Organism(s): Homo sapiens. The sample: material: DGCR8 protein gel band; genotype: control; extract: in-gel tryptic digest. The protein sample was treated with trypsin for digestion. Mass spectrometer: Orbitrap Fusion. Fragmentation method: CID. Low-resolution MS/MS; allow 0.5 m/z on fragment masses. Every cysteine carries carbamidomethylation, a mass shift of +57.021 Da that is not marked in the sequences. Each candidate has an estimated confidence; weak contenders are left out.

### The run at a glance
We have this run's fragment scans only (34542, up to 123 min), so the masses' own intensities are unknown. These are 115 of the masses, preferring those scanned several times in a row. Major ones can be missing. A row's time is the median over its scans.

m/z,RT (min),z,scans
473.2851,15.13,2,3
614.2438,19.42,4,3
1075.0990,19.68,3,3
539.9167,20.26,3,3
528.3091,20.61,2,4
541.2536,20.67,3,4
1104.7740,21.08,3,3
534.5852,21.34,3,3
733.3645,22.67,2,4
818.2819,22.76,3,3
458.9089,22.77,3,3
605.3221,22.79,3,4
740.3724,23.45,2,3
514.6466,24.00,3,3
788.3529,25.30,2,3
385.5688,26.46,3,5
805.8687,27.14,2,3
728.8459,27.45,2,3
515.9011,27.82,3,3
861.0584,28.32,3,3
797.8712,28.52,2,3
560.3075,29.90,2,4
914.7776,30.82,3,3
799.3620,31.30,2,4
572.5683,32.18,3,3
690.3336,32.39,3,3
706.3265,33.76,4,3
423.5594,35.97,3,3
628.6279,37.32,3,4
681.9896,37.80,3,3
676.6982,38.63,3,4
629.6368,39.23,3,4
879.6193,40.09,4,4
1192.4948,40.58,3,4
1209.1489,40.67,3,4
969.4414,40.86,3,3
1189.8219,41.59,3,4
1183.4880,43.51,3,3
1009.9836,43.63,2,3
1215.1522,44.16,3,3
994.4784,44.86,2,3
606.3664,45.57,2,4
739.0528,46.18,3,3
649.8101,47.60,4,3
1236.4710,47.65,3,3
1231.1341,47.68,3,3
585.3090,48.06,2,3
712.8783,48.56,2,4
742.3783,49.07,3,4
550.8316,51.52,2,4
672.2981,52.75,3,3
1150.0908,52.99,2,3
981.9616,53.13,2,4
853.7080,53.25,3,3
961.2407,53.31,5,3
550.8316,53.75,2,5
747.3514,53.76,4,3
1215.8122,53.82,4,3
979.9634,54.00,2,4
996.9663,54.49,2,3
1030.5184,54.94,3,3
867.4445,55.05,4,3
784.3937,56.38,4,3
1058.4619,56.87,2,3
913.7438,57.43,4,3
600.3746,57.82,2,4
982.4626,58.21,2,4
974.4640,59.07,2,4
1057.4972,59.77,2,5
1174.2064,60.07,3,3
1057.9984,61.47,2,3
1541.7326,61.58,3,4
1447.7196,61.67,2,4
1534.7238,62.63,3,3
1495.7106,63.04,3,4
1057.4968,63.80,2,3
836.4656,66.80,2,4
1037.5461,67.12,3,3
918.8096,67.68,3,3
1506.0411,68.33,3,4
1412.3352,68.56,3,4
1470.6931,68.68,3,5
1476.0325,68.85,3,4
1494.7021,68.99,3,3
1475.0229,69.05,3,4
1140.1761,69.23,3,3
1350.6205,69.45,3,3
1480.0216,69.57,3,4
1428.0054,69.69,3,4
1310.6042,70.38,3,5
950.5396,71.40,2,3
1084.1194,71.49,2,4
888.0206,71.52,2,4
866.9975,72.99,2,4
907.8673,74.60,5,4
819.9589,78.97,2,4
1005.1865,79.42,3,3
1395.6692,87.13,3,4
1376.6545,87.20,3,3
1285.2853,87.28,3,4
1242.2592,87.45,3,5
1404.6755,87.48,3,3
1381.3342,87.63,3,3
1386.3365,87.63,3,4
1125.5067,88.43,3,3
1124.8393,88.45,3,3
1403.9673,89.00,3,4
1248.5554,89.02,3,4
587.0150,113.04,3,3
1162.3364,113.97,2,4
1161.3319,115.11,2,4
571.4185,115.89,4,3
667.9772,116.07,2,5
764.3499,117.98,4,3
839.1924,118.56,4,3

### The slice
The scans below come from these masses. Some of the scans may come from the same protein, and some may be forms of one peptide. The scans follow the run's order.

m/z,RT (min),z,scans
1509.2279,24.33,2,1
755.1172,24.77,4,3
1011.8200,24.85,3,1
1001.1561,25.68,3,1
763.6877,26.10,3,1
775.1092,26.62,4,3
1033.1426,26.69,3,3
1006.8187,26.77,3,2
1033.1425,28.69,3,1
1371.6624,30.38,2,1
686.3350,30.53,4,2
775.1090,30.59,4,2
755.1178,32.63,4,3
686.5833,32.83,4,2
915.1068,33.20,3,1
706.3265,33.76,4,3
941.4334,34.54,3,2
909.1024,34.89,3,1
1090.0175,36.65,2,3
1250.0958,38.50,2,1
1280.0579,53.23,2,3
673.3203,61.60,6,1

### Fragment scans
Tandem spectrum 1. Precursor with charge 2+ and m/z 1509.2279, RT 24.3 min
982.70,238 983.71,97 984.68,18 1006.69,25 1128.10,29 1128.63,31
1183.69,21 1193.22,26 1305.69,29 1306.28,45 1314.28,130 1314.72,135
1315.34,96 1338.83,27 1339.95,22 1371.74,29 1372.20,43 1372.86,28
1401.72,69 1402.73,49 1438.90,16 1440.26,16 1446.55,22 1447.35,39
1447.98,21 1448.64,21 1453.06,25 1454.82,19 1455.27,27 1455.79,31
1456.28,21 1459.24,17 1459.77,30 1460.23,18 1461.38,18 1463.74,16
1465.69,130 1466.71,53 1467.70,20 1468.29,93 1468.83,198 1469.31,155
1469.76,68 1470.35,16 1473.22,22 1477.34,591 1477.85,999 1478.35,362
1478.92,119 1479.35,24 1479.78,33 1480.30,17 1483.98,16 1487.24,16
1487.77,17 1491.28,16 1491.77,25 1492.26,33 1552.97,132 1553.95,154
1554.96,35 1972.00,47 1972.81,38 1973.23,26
Peak labels:
mz,ion
982.70,y9+
1338.83,y13+
1552.97,y15+
1314.28,y24++
1371.74,y25++
1465.69,b12+
1448.64,b12-NH3+
983.71,y9+ iso1
1339.95,y13+ iso1
1466.71,b12+ iso1
1553.95,y15+ iso1
Candidate: M(ox)KDNEEREQSSDLTPSGDVSPVKPLSR - 0.90

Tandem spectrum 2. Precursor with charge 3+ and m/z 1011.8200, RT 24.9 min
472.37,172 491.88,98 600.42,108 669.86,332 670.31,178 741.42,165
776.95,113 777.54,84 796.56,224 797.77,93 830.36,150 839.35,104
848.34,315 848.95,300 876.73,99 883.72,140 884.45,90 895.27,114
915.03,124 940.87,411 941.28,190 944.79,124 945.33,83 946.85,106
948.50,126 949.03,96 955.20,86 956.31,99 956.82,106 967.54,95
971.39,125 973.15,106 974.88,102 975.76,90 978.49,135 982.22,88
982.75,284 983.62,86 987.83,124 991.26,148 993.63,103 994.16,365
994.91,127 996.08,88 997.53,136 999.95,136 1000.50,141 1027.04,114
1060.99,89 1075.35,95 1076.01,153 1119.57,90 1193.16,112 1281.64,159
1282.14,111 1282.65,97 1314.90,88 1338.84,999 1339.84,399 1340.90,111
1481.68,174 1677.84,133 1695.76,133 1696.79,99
Peak labels:
mz,ion
472.37,y4+
600.42,y5+
796.56,y7+
883.72,y8+
982.75,y9+
491.88,y9++
1338.84,y13+
669.86,y13++
776.95,y15++
876.73,y24+++
915.03,y25+++
1481.68,b12+
741.42,b12++
1695.76,b14+
848.34,b14++
940.87,b16++
1076.01,b19++
1119.57,b20++
1281.64,b23++
983.62,y9+ iso1
1339.84,y13+ iso1
1696.79,b14+ iso1
Candidate: M(diox)KDNEEREQSSDLTPSGDVSPVKPLSR - 0.30; or anything else - 0.70

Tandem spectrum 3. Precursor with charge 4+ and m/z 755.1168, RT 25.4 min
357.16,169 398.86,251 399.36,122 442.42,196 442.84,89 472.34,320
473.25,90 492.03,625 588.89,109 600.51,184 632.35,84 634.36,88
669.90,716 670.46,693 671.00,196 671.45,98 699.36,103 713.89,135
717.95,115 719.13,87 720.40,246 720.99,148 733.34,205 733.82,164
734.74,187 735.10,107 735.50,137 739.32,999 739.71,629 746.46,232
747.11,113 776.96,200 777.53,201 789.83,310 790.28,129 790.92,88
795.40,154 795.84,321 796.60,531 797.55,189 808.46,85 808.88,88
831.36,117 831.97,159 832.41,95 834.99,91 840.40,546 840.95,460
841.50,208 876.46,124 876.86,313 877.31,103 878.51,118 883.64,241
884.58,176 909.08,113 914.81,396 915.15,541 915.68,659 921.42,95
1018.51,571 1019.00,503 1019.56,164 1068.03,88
Peak labels:
mz,ion
472.34,y4+
600.51,y5+
699.36,y6+
796.60,y7+
883.64,y8+
492.03,y9++
669.90,y13++
720.40,y14++
776.96,y15++
795.84,y22+++
876.86,y24+++
915.15,y25+++
634.36,b5+
588.89,b9++
632.35,b10++
733.34,b12++
789.83,b13++
840.40,b14++
1018.51,b18++
1068.03,b19++
473.25,y4+ iso1
797.55,y7+ iso1
884.58,y8+ iso1
Candidate: M(ox)KDNEEREQSSDLTPSGDVSPVKPLSR - 0.99

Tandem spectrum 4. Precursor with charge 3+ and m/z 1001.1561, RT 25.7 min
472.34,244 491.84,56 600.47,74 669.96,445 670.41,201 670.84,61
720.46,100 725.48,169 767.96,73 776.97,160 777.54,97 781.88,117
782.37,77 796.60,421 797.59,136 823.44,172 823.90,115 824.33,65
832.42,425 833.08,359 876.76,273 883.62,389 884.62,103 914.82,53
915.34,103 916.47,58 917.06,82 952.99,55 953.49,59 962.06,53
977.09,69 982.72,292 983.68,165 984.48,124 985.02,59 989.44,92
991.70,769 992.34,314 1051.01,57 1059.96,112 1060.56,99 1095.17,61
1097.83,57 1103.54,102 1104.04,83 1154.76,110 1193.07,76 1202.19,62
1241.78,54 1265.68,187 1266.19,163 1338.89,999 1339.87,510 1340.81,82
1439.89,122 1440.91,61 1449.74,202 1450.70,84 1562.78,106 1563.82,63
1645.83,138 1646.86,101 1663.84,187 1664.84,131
Against scan 3, this peptide measures about 15.99 Da lighter. Recurring here: scan 3's y4+, y5+, y7+, y8+, y9++, y13++, y14++ and y15++. Moved by the same mass, divided by the ion's charge: scan 3's b12++ to 725.48, b13++ to 781.88, b14++ to 832.42, b19++ to 1059.96.
Peak labels:
mz,ion
472.34,y4+
600.47,y5+
796.60,y7+
883.62,y8+
982.72,y9+
491.84,y9++
1097.83,y10+
1154.76,y11+
1241.78,y12+
1338.89,y13+
669.96,y13++
1439.89,y14+
720.46,y14++
776.97,y15++
1449.74,b12+
725.48,b12++
1562.78,b13+
781.88,b13++
1663.84,b14+
832.42,b14++
952.99,b17++
1059.96,b19++
1103.54,b20++
1265.68,b23++
767.96,y15-H2O++
1645.83,b14-H2O+
823.44,b14-H2O++
1051.01,b19-H2O++
876.76,y24+++ or b24+++
797.59,y7+ iso1
884.62,y8+ iso1
983.68,y9+ iso1
1339.87,y13+ iso1
1440.91,y14+ iso1
1450.70,b12+ iso1
1563.82,b13+ iso1
1646.86,b14-H2O+ iso1
1664.84,b14+ iso1
Candidate: MKDNEEREQSSDLTPSGDVSPVKPLSR - 0.99

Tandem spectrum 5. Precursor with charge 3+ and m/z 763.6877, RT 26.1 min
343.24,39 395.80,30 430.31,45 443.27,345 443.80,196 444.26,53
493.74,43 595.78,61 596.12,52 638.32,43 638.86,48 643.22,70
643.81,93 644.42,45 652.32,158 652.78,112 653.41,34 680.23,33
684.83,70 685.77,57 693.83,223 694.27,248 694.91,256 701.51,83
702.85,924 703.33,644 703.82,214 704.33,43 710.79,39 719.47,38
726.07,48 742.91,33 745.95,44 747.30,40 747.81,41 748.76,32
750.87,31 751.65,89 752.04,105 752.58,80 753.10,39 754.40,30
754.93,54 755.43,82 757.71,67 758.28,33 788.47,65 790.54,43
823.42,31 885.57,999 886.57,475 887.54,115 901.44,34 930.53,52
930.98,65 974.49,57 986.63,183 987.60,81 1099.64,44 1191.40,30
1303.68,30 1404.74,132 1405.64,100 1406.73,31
Peak labels:
mz,ion
343.24,y3+
430.31,y4+
701.51,y7+
788.47,y8+
885.57,y9+
443.27,y9++
986.63,y10+
1099.64,y11+
694.91,y14++
901.44,b7+
1303.68,b11+
652.32,b11++
1404.74,b12+
702.85,b12++
751.65,b13++
930.53,b17++
755.43,b6-H2O+
693.83,b12-H2O++
886.57,y9+ iso1
987.60,y10+ iso1
1405.64,b12+ iso1
Candidate: DNEEREQSSDLTPSGDVSPVK - 0.99

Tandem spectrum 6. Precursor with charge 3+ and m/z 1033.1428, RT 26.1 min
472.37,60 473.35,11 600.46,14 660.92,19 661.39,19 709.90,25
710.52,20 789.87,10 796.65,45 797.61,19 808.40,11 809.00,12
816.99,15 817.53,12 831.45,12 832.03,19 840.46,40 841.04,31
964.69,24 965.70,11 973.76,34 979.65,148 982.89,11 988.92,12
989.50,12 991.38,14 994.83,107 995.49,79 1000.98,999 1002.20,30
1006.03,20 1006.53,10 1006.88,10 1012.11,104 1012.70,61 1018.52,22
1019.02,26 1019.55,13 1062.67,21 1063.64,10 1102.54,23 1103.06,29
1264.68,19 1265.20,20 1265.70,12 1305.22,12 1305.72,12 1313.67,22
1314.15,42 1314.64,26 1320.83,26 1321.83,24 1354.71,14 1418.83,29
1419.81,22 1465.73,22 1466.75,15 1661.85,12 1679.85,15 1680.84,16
Against scan 3, this peptide measures about 79.97 Da heavier. Shared peaks include that scan's b14++, b18++, y4+ and y7+. Shifted by that mass, divided by the ion's charge: scan 3's y13++ to 709.90.
Peak labels:
mz,ion
472.37,y4+
796.65,y7+
1062.67,y9+
709.90,y13++
1465.73,b12+
840.46,b14++
1018.52,b18++
964.69,y9-H3PO4+
1320.83,y13-H3PO4+
1102.54,b20-H3PO4++
1000.98,p-H3PO4+++
473.35,y4+ iso1
797.61,y7+ iso1
965.70,y9-H3PO4+ iso1
1063.64,y9+ iso1
1466.75,b12+ iso1
Candidate: M(ox)KDNEEREQSSDLTPSGDVS(ph)PVKPLSR - 0.85; or anything else - 0.15

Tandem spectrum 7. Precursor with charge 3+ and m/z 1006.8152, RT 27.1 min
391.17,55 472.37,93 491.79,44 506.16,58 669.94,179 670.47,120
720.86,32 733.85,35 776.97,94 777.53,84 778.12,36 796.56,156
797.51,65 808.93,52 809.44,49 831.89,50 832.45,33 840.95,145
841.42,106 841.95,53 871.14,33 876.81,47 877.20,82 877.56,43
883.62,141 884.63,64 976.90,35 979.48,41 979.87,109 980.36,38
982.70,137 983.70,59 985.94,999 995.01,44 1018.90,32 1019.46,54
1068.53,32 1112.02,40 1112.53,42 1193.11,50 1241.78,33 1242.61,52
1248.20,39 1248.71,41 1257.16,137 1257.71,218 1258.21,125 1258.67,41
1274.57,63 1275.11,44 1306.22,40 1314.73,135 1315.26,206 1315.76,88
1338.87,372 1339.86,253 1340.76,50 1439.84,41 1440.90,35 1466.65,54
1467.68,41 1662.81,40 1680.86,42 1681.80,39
Compared with scan 1, the neutral mass is about 0.98 Da heavier. The peaks in common include scan 1's y9+, y13+ and y24++.
Peak labels:
mz,ion
472.37,y4+
796.56,y7+
883.62,y8+
982.70,y9+
1241.78,y12+
1338.87,y13+
669.94,y13++
1439.84,y14+
776.97,y15++
985.94,y19++
1257.16,y23++
1314.73,y24++
877.20,y24+++
391.17,b3+
506.16,b4+
1466.65,b12+
733.85,b12++
1680.86,b14+
840.95,b14++
1018.90,b18++
1068.53,b19++
1112.02,b20++
1248.20,y23-H2O++
1662.81,b14-H2O+
831.89,b14-H2O++
797.51,y7+ iso1
884.63,y8+ iso1
983.70,y9+ iso1
1339.86,y13+ iso1
1440.90,y14+ iso1
1467.68,b12+ iso1
1681.80,b14+ iso1
Candidate: M(ox)KDN(deam)EEREQSSDLTPSGDVSPVKPLSR - 0.70; or M(ox)KDNEEREQ(deam)SSDLTPSGDVSPVKPLSR - 0.15

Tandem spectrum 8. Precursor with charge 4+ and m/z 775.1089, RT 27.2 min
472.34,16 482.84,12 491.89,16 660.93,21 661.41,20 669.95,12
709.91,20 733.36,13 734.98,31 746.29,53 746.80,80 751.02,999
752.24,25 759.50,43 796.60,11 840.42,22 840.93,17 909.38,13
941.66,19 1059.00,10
Peak labels:
mz,ion
840.42,b14++
660.93,y13-H3PO4++
746.29,b6-NH3+
751.02,p-H3PO4++++
Candidate: M(ox)KDNEEREQSSDLTPSGDVS(ph)PVKPLSR - 0.50; or M(ox)KDNEEREQSSDLTPS(ph)GDVSPVKPLSR - 0.30; or anything else - 0.20

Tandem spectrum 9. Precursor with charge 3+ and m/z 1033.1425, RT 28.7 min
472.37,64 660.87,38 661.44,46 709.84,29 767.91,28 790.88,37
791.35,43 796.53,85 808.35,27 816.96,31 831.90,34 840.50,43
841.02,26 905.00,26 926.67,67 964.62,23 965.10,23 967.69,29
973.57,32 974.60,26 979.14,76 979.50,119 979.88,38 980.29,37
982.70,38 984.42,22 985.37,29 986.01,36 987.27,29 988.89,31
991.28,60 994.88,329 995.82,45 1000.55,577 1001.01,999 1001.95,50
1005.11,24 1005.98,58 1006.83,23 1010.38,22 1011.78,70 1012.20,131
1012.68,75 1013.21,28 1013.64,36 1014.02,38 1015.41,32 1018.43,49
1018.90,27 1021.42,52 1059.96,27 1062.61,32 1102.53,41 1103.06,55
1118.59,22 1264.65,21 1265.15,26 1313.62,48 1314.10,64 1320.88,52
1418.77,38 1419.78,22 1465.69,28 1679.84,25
Same precursor as scan 6, but 3 min later. Shared peaks include scan 6's b12+, b14++, b18++, y4+, y7+, y9+ and y13++.
Peak labels:
mz,ion
472.37,y4+
796.53,y7+
1062.61,y9+
709.84,y13++
816.96,y15++
1465.69,b12+
1679.84,b14+
840.50,b14++
1018.43,b18++
964.62,y9-H3PO4+
660.87,y13-H3PO4++
1102.53,b20-H3PO4++
1264.65,b23-H3PO4++
1000.55,p-H3PO4+++
Candidate: M(ox)KDNEEREQSSDLTPSGDVS(ph)PVKPLSR - 0.90

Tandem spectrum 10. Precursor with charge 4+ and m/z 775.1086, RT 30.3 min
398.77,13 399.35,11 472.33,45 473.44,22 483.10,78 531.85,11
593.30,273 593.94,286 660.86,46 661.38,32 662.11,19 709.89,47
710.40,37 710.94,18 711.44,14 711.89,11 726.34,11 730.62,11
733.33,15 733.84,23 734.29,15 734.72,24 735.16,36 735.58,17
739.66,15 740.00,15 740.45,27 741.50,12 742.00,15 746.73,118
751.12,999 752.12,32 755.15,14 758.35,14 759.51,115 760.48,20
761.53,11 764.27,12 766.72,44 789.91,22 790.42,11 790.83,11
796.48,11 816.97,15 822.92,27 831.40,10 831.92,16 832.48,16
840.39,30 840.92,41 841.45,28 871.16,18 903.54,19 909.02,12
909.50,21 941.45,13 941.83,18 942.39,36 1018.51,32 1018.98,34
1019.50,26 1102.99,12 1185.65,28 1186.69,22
The same neutral mass as scan 9, at another charge, but 2 min later. The peaks in common include scan 9's b14++, b18++, y4+ and y13++.
Peak labels:
mz,ion
472.33,y4+
709.89,y13++
789.91,b13++
840.39,b14++
593.30,b15+++
1018.51,b18++
483.10,y9-H3PO4++
660.86,y13-H3PO4++
746.73,y21-H3PO4+++
Candidate: M(ox)KDNEEREQSSDLTPSGDVS(ph)PVKPLSR - 0.85; or anything else - 0.15

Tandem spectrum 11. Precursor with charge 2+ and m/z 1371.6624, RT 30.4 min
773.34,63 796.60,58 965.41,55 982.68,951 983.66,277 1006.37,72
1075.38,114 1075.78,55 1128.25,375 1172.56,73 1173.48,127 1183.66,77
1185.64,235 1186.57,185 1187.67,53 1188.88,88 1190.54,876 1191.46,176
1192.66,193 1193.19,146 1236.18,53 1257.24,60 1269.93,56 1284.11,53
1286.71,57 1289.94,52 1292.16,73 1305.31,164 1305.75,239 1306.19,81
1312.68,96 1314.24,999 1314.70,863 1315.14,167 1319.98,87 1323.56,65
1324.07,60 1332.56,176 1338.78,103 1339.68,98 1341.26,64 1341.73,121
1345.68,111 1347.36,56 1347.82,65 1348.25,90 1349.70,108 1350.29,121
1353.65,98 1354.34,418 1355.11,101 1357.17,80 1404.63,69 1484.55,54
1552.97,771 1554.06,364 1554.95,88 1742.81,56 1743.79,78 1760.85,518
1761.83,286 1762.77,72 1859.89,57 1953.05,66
Compared with scan 4, this peptide measures about 259.14 Da lighter. Recurring here: scan 4's y7+, y9+ and y13+. Moved by the same mass: that scan's b12+ to 1190.54 (b10+ here), b14+ to 1404.63 (b12+ here).
Peak labels:
mz,ion
796.60,y7+
982.68,y9+
1338.78,y13+
1552.97,y15+
1128.25,y21++
1192.66,y22++
1257.24,y23++
1314.24,y24++
773.34,b6+
1075.38,b9+
1190.54,b10+
1404.63,b12+
1760.85,b16+
1859.89,b17+
1953.05,y19-NH3+
1183.66,y22-H2O++
1305.31,y24-H2O++
1172.56,b10-H2O+
1173.48,b10-NH3+
1286.71,b11-NH3+
1484.55,b13-NH3+
1742.81,b16-H2O+
1743.79,b16-NH3+
983.66,y9+ iso1
1191.46,b10+ iso1
1339.68,y13+ iso1
1554.06,y15+ iso1
1761.83,b16+ iso1
Candidate: DNEEREQSSDLTPSGDVSPVKPLSR - 0.90

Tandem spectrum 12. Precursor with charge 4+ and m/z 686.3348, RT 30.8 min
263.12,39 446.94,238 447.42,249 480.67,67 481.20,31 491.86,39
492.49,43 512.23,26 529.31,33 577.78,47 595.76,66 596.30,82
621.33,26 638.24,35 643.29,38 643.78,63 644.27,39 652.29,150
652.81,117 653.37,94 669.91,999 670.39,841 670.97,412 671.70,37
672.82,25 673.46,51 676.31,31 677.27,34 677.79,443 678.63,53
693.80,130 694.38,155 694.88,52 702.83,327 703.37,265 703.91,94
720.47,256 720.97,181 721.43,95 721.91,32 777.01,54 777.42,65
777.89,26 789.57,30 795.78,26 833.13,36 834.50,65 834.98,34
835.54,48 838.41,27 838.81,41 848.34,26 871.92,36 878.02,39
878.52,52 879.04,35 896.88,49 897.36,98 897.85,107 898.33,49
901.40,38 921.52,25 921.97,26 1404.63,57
Against scan 4, the neutral mass is about 259.14 Da lighter. Recurring here: scan 4's y9++, y13++, y14++ and y15++. Shifted by that mass, divided by the ion's charge: scan 4's b12++ to 595.76 (b10++ here), b13++ to 652.29 (b11++ here), b14+ to 1404.63 (b12+ here), b14++ to 702.83 (b12++ here).
Peak labels:
mz,ion
491.86,y9++
621.33,y12++
669.91,y13++
446.94,y13+++
720.47,y14++
777.01,y15++
834.50,y16++
878.02,y17++
644.27,b5+
901.40,b7+
595.76,b10++
652.29,b11++
1404.63,b12+
702.83,b12++
693.80,b12-H2O++
Candidate: DNEEREQSSDLTPSGDVSPVKPLSR - 0.99

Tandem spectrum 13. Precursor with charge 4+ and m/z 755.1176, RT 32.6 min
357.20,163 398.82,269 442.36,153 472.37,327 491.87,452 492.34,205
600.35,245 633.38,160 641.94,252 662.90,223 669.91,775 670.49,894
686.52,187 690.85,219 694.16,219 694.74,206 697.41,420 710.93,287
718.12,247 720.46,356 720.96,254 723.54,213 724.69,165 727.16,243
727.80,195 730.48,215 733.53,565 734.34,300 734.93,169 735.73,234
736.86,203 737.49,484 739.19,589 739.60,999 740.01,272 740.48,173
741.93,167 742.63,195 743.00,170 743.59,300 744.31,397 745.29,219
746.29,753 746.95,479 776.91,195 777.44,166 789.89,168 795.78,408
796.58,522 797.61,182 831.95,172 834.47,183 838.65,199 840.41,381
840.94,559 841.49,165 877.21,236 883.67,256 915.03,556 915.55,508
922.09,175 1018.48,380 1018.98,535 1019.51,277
The same precursor as scan 3, but 7 min later. The peaks in common include scan 3's y7+, y8+, y9++, y13++, y14++, y15++, y22+++ and y25+++.
Peak labels:
mz,ion
472.37,y4+
600.35,y5+
796.58,y7+
883.67,y8+
491.87,y9++
669.91,y13++
720.46,y14++
776.91,y15++
834.47,y16++
795.78,y22+++
838.65,y23+++
915.03,y25+++
733.53,b12++
789.89,b13++
840.41,b14++
1018.48,b18++
357.20,y3-H2O+
797.61,y7+ iso1
Candidate: M(ox)KDNEEREQSSDLTPSGDVSPVKPLSR - 0.90

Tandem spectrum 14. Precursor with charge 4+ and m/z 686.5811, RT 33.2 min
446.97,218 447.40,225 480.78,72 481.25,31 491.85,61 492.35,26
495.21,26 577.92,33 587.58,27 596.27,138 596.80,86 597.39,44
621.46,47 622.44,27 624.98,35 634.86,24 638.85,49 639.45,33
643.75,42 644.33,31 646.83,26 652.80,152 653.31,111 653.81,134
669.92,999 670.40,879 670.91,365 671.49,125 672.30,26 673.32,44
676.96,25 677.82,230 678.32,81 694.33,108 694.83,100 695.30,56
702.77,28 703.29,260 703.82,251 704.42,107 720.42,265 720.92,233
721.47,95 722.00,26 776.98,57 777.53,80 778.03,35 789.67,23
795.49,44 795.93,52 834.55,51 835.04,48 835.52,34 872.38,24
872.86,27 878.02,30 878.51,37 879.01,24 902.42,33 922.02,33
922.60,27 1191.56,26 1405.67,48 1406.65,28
Compared with scan 12, this peptide measures about 0.99 Da heavier. Recurring here: scan 12's y9++, y12++, y13++, y13+++, y14++, y15++, y16++ and y17++.
Peak labels:
mz,ion
491.85,y9++
621.46,y12++
669.92,y13++
446.97,y13+++
720.42,y14++
776.98,y15++
834.55,y16++
878.02,y17++
902.42,b7+
495.21,b8++
1191.56,b10+
596.27,b10++
652.80,b11++
1405.67,b12+
703.29,b12++
1406.65,b12+ iso1
Candidate: DN(deam)EEREQSSDLTPSGDVSPVKPLSR - 0.50; or DNEEREQ(deam)SSDLTPSGDVSPVKPLSR - 0.30; or anything else - 0.20

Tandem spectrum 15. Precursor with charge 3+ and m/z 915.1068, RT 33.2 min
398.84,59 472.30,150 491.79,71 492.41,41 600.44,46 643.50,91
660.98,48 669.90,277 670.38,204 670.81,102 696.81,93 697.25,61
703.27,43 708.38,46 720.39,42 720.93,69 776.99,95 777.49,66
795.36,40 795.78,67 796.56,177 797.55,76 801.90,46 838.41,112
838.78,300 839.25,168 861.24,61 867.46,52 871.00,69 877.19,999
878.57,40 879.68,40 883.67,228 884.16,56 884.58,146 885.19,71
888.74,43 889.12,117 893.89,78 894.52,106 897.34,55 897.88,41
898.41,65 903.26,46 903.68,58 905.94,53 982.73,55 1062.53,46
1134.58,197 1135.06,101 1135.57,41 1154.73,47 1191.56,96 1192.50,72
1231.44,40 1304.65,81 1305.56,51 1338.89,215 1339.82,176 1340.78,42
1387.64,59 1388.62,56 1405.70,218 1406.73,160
Against scan 11, the neutral mass is about 0.99 Da heavier. The peaks in common include that scan's y7+, y9+ and y13+.
Peak labels:
mz,ion
472.30,y4+
600.44,y5+
796.56,y7+
398.84,y7++
883.67,y8+
982.73,y9+
1154.73,y11+
1338.89,y13+
669.90,y13++
776.99,y15++
838.78,y23+++
877.19,y24+++
1191.56,b10+
1304.65,b11+
1405.70,b12+
660.98,y13-H2O++
1387.64,b12-H2O+
797.55,y7+ iso1
1192.50,b10+ iso1
1305.56,b11+ iso1
1339.82,y13+ iso1
1406.73,b12+ iso1
Candidate: DN(deam)EEREQSSDLTPSGDVSPVKPLSR - 0.75; or DNEEREQ(deam)SSDLTPSGDVSPVKPLSR - 0.10; or anything else - 0.15

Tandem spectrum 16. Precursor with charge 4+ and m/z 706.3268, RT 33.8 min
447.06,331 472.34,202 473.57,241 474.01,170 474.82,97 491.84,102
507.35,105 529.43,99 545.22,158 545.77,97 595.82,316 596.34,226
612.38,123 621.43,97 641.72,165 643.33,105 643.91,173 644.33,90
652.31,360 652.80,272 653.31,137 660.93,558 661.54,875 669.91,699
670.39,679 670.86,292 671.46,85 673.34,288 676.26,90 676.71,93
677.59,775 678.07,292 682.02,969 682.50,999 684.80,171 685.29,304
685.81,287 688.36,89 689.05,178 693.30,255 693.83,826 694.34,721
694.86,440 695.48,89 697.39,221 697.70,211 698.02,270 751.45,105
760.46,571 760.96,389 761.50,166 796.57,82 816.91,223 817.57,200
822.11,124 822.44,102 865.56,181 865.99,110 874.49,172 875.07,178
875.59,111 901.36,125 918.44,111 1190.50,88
Peak labels: none made
Candidate: unknown

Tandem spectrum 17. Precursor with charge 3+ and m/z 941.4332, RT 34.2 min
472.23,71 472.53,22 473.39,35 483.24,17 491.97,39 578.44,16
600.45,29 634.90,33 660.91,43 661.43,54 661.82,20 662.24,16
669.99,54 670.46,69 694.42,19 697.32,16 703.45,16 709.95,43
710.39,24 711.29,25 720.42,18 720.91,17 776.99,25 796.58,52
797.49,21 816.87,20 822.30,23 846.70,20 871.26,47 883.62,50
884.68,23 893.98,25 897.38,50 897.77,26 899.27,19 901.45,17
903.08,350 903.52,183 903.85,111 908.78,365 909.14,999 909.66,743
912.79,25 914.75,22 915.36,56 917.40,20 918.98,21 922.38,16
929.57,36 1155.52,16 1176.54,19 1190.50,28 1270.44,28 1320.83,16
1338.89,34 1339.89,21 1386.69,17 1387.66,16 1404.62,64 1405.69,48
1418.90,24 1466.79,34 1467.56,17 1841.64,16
Peak labels: none made
Candidate: unidentified

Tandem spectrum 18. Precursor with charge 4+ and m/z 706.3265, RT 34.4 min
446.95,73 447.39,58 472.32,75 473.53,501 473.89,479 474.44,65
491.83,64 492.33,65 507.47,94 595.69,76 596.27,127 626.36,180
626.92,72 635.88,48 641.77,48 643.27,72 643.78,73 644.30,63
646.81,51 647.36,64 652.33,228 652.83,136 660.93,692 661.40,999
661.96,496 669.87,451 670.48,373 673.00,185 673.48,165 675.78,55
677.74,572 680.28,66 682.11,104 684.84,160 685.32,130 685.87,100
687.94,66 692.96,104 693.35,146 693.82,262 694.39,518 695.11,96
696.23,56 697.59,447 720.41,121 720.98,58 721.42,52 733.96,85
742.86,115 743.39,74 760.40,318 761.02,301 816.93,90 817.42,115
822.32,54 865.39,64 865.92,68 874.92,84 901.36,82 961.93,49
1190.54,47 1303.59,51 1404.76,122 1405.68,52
Peak labels:
mz,ion
472.32,y4+
491.83,y9++
669.87,y13++
760.40,y14++
507.47,y14+++
874.92,y16++
901.36,b7+
1190.54,b10+
595.69,b10++
1303.59,b11+
652.33,b11++
626.36,b5-H2O+
693.82,b12-H3PO4++
733.96,b12-H2O++
816.93,y15++ or b22+++
682.11,p-H3PO4++++
Candidate: DNEEREQSSDLT(ph)PSGDVSPVKPLSR - 0.45; or DNEEREQSSDLTPS(ph)GDVSPVKPLSR - 0.20; or DNEEREQSSDLTPSGDVS(ph)PVKPLSR - 0.15; or anything else - 0.20

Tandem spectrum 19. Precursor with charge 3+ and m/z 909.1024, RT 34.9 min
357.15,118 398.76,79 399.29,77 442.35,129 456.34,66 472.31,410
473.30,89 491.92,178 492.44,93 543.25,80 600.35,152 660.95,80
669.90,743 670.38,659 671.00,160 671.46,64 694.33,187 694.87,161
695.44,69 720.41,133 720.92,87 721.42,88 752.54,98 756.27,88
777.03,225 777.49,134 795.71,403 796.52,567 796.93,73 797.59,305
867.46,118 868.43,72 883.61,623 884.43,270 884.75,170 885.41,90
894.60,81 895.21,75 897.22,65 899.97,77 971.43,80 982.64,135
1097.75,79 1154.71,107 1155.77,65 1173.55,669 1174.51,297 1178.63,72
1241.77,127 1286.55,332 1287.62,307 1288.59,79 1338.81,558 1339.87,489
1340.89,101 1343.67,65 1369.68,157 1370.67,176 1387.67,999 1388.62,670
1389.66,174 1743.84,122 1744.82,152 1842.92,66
Against scan 12, the neutral mass is about 17.02 Da lighter. Shared peaks include scan 12's y9++, y13++, y14++ and y15++. Moved by the same mass, divided by the ion's charge: that scan's b12+ to 1387.67, b12++ to 694.33.
Peak labels:
mz,ion
472.31,y4+
600.35,y5+
796.52,y7+
398.76,y7++
883.61,y8+
442.35,y8++
982.64,y9+
491.92,y9++
1097.75,y10+
1154.71,y11+
1241.77,y12+
1338.81,y13+
669.90,y13++
720.41,y14++
777.03,y15++
795.71,y22+++
756.27,b6+
971.43,b8+
1173.55,b10+
1286.55,b11+
1387.67,b12+
694.33,b12++
1743.84,b16+
1842.92,b17+
660.95,y13-H2O++
867.46,b7-NH3+
1369.68,b12-H2O+
473.30,y4+ iso1
868.43,b7-NH3+ iso1
1155.77,y11+ iso1
1174.51,b10+ iso1
1287.62,b11+ iso1
1339.87,y13+ iso1
1388.62,b12+ iso1
1744.82,b16+ iso1
Candidate: DN(-nh3)EEREQSSDLTPSGDVSPVKPLSR - 0.60; or DNEEREQ(-nh3)SSDLTPSGDVSPVKPLSR - 0.05; or anything else - 0.35

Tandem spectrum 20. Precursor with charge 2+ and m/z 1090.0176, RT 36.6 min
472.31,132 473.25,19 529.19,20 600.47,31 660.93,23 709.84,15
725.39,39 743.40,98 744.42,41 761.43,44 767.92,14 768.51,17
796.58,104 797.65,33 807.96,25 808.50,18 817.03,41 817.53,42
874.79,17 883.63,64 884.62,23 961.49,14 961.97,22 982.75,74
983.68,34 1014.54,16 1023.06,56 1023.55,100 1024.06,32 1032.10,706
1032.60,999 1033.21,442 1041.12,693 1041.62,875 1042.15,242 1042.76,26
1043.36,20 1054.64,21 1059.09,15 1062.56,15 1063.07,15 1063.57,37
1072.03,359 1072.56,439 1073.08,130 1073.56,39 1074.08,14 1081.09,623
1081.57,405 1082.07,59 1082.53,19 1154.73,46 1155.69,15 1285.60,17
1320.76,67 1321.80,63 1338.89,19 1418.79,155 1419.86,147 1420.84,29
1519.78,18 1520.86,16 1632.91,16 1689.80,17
Compared with scan 4, the neutral mass is about 822.43 Da lighter. The peaks in common include that scan's y4+, y5+, y7+, y8+, y9+ and y11+.
Peak labels:
mz,ion
472.31,y4+
600.47,y5+
796.58,y7+
883.63,y8+
982.75,y9+
1154.73,y11+
1418.79,y13+
817.03,y15++
761.43,b7+
1320.76,y13-H3PO4+
660.93,y13-H3PO4++
807.96,y15-H2O++
529.19,b5-H2O+
743.40,b7-H2O+
1285.60,b13-H3PO4+
1689.80,b16-H2O+
1041.12,p-H3PO4++
1081.09,p-H2O++
473.25,y4+ iso1
797.65,y7+ iso1
884.62,y8+ iso1
983.68,y9+ iso1
1155.69,y11+ iso1
1419.86,y13+ iso1
Candidate: EQSSDLTPS(ph)GDVSPVKPLSR - 0.80; or EQSSDLTPSGDVS(ph)PVKPLSR - 0.15

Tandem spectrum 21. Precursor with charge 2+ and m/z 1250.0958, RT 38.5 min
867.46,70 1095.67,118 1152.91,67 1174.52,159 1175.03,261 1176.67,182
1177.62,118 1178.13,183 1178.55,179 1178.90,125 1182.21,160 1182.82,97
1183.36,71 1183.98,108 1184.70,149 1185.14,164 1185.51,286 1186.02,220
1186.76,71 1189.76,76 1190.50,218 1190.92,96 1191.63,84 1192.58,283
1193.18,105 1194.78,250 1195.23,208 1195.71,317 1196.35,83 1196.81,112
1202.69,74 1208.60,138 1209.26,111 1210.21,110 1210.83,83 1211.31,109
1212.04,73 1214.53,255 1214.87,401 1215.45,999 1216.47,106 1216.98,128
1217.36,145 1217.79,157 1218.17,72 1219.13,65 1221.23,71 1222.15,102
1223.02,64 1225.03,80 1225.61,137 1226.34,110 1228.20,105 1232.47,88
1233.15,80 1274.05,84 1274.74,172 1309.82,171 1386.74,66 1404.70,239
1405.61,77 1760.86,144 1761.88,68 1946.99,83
Against scan 5, the neutral mass is about 210.14 Da heavier. The peaks in common include that scan's b12+. Shifted by that mass: scan 5's y9+ to 1095.67 (y11+ here), y11+ to 1309.82 (y13+ here).
Peak labels:
mz,ion
1095.67,y11+
1309.82,y13+
1192.58,y22++
1190.50,b10+
1404.70,b12+
1760.86,b16+
1946.99,b18+
1386.74,b12-H2O+
1405.61,b12+ iso1
1761.88,b16+ iso1
Candidate: DNEEREQSSDLTPSGDVSPVKPL - 0.90

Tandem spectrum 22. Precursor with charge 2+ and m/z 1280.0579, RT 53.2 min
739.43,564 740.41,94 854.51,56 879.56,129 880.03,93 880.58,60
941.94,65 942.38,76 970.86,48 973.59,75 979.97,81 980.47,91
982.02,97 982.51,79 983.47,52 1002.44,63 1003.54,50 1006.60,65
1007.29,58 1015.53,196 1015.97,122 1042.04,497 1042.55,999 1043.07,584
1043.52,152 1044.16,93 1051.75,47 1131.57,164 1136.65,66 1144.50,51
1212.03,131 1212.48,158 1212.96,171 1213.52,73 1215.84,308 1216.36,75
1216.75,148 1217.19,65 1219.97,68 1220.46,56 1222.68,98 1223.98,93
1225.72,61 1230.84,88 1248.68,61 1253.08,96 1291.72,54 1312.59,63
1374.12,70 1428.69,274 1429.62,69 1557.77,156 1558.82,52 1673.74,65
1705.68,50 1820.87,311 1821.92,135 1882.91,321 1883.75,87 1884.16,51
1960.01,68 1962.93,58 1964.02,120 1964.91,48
Peak labels:
mz,ion
739.43,y7+
854.51,y8+
982.51,y10+
1428.69,y14+
1557.77,y15+
1882.91,y18+
941.94,y18++
1015.53,y19++
1136.65,y21++
1002.44,b9+
1131.57,b10+
1705.68,b16+
1820.87,b17+
1006.60,y19-H2O++
740.41,y7+ iso1
983.47,y10+ iso1
1003.54,b9+ iso1
1429.62,y14+ iso1
1558.82,y15+ iso1
1821.92,b17+ iso1
1883.75,y18+ iso1
Candidate: SAELEFPLDEPDSM(ox)GADPGPPDEK - 0.90

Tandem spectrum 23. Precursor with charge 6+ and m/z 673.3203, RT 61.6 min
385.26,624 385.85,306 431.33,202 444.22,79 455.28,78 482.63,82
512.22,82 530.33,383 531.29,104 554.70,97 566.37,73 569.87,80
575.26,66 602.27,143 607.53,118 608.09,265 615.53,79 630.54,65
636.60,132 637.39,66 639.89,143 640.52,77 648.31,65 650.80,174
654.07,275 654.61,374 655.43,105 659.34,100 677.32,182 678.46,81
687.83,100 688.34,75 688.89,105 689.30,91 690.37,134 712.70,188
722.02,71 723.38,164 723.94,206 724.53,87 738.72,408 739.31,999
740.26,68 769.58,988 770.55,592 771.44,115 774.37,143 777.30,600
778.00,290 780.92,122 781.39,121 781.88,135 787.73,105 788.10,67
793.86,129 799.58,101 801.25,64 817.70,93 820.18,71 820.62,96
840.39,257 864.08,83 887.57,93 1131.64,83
Peak labels:
mz,ion
431.33,y4+
615.53,y6+
769.58,y8+
385.26,y8++
840.39,y9+
530.33,b5+
677.32,b6+
774.37,b7+
887.57,b8+
444.22,b8++
1131.64,b10+
512.22,b5-H2O+
659.34,b6-H2O+
531.29,b5+ iso1
678.46,b6+ iso1
770.55,y8+ iso1
Candidate: SAELEFPLDEPDSMGADP(ox)GPPDEKDPLGAEAAPGALGQVK isolated at M+1 - 0.45; or SAELEFPLDEPDSM(ox)GADPGPPDEKDPLGAEAAPGALGQVK isolated at M+1 - 0.30; or anything else - 0.25

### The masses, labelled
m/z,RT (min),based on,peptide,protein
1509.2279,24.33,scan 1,M(ox)KDNEEREQSSDLTPSGDVSPVKPLSR,DGCR8
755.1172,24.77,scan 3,M(ox)KDNEEREQSSDLTPSGDVSPVKPLSR,DGCR8
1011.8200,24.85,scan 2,M(diox)KDNEEREQSSDLTPSGDVSPVKPLSR (only a guess),"DGCR8, if the peptide is right"
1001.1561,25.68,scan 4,MKDNEEREQSSDLTPSGDVSPVKPLSR,DGCR8
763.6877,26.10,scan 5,DNEEREQSSDLTPSGDVSPVK,DGCR8
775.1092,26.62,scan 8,M(ox)KDNEEREQSSDLTPSGDVS(ph)PVKPLSR (uncertain),"DGCR8, if the peptide is right"
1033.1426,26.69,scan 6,M(ox)KDNEEREQSSDLTPSGDVS(ph)PVKPLSR,DGCR8
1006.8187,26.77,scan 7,M(ox)KDN(deam)EEREQSSDLTPSGDVSPVKPLSR (site uncertain),DGCR8
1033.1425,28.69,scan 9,M(ox)KDNEEREQSSDLTPSGDVS(ph)PVKPLSR,DGCR8
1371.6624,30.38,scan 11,DNEEREQSSDLTPSGDVSPVKPLSR,DGCR8
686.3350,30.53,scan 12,DNEEREQSSDLTPSGDVSPVKPLSR,DGCR8
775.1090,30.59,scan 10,M(ox)KDNEEREQSSDLTPSGDVS(ph)PVKPLSR,DGCR8
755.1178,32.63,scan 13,M(ox)KDNEEREQSSDLTPSGDVSPVKPLSR,DGCR8
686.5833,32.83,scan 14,DN(deam)EEREQSSDLTPSGDVSPVKPLSR (site uncertain),DGCR8
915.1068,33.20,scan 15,DN(deam)EEREQSSDLTPSGDVSPVKPLSR (site uncertain),DGCR8
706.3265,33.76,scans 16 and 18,DNEEREQSSDLT(ph)PSGDVSPVKPLSR (only a guess),"DGCR8, if the peptide is right"
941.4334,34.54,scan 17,unassigned,-
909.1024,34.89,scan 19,DN(-nh3)EEREQSSDLTPSGDVSPVKPLSR (uncertain),"DGCR8, if the peptide is right"
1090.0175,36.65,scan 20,EQSSDLTPS(ph)GDVSPVKPLSR (site uncertain),DGCR8
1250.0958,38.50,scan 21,DNEEREQSSDLTPSGDVSPVKPL,DGCR8
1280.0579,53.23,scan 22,SAELEFPLDEPDSM(ox)GADPGPPDEK,DGCR8
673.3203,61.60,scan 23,SAELEFPLDEPDSMGADP(ox)GPPDEKDPLGAEAAPGALGQVK isolated at M+1 (only a guess),"DGCR8, if the peptide is right"

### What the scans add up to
- Scans 1, 3, 4, 5, 6, 7, 9, 10, 11, 12, 13, 14, 15, 20, 21 and 22: 6 peptides of Microprocessor complex subunit DGCR8 (DGCR8, Q8WYQ5). These scans cover residues 358-408 of its 773 residues. Scans 2, 8, 18, 19 and 23 may belong here too.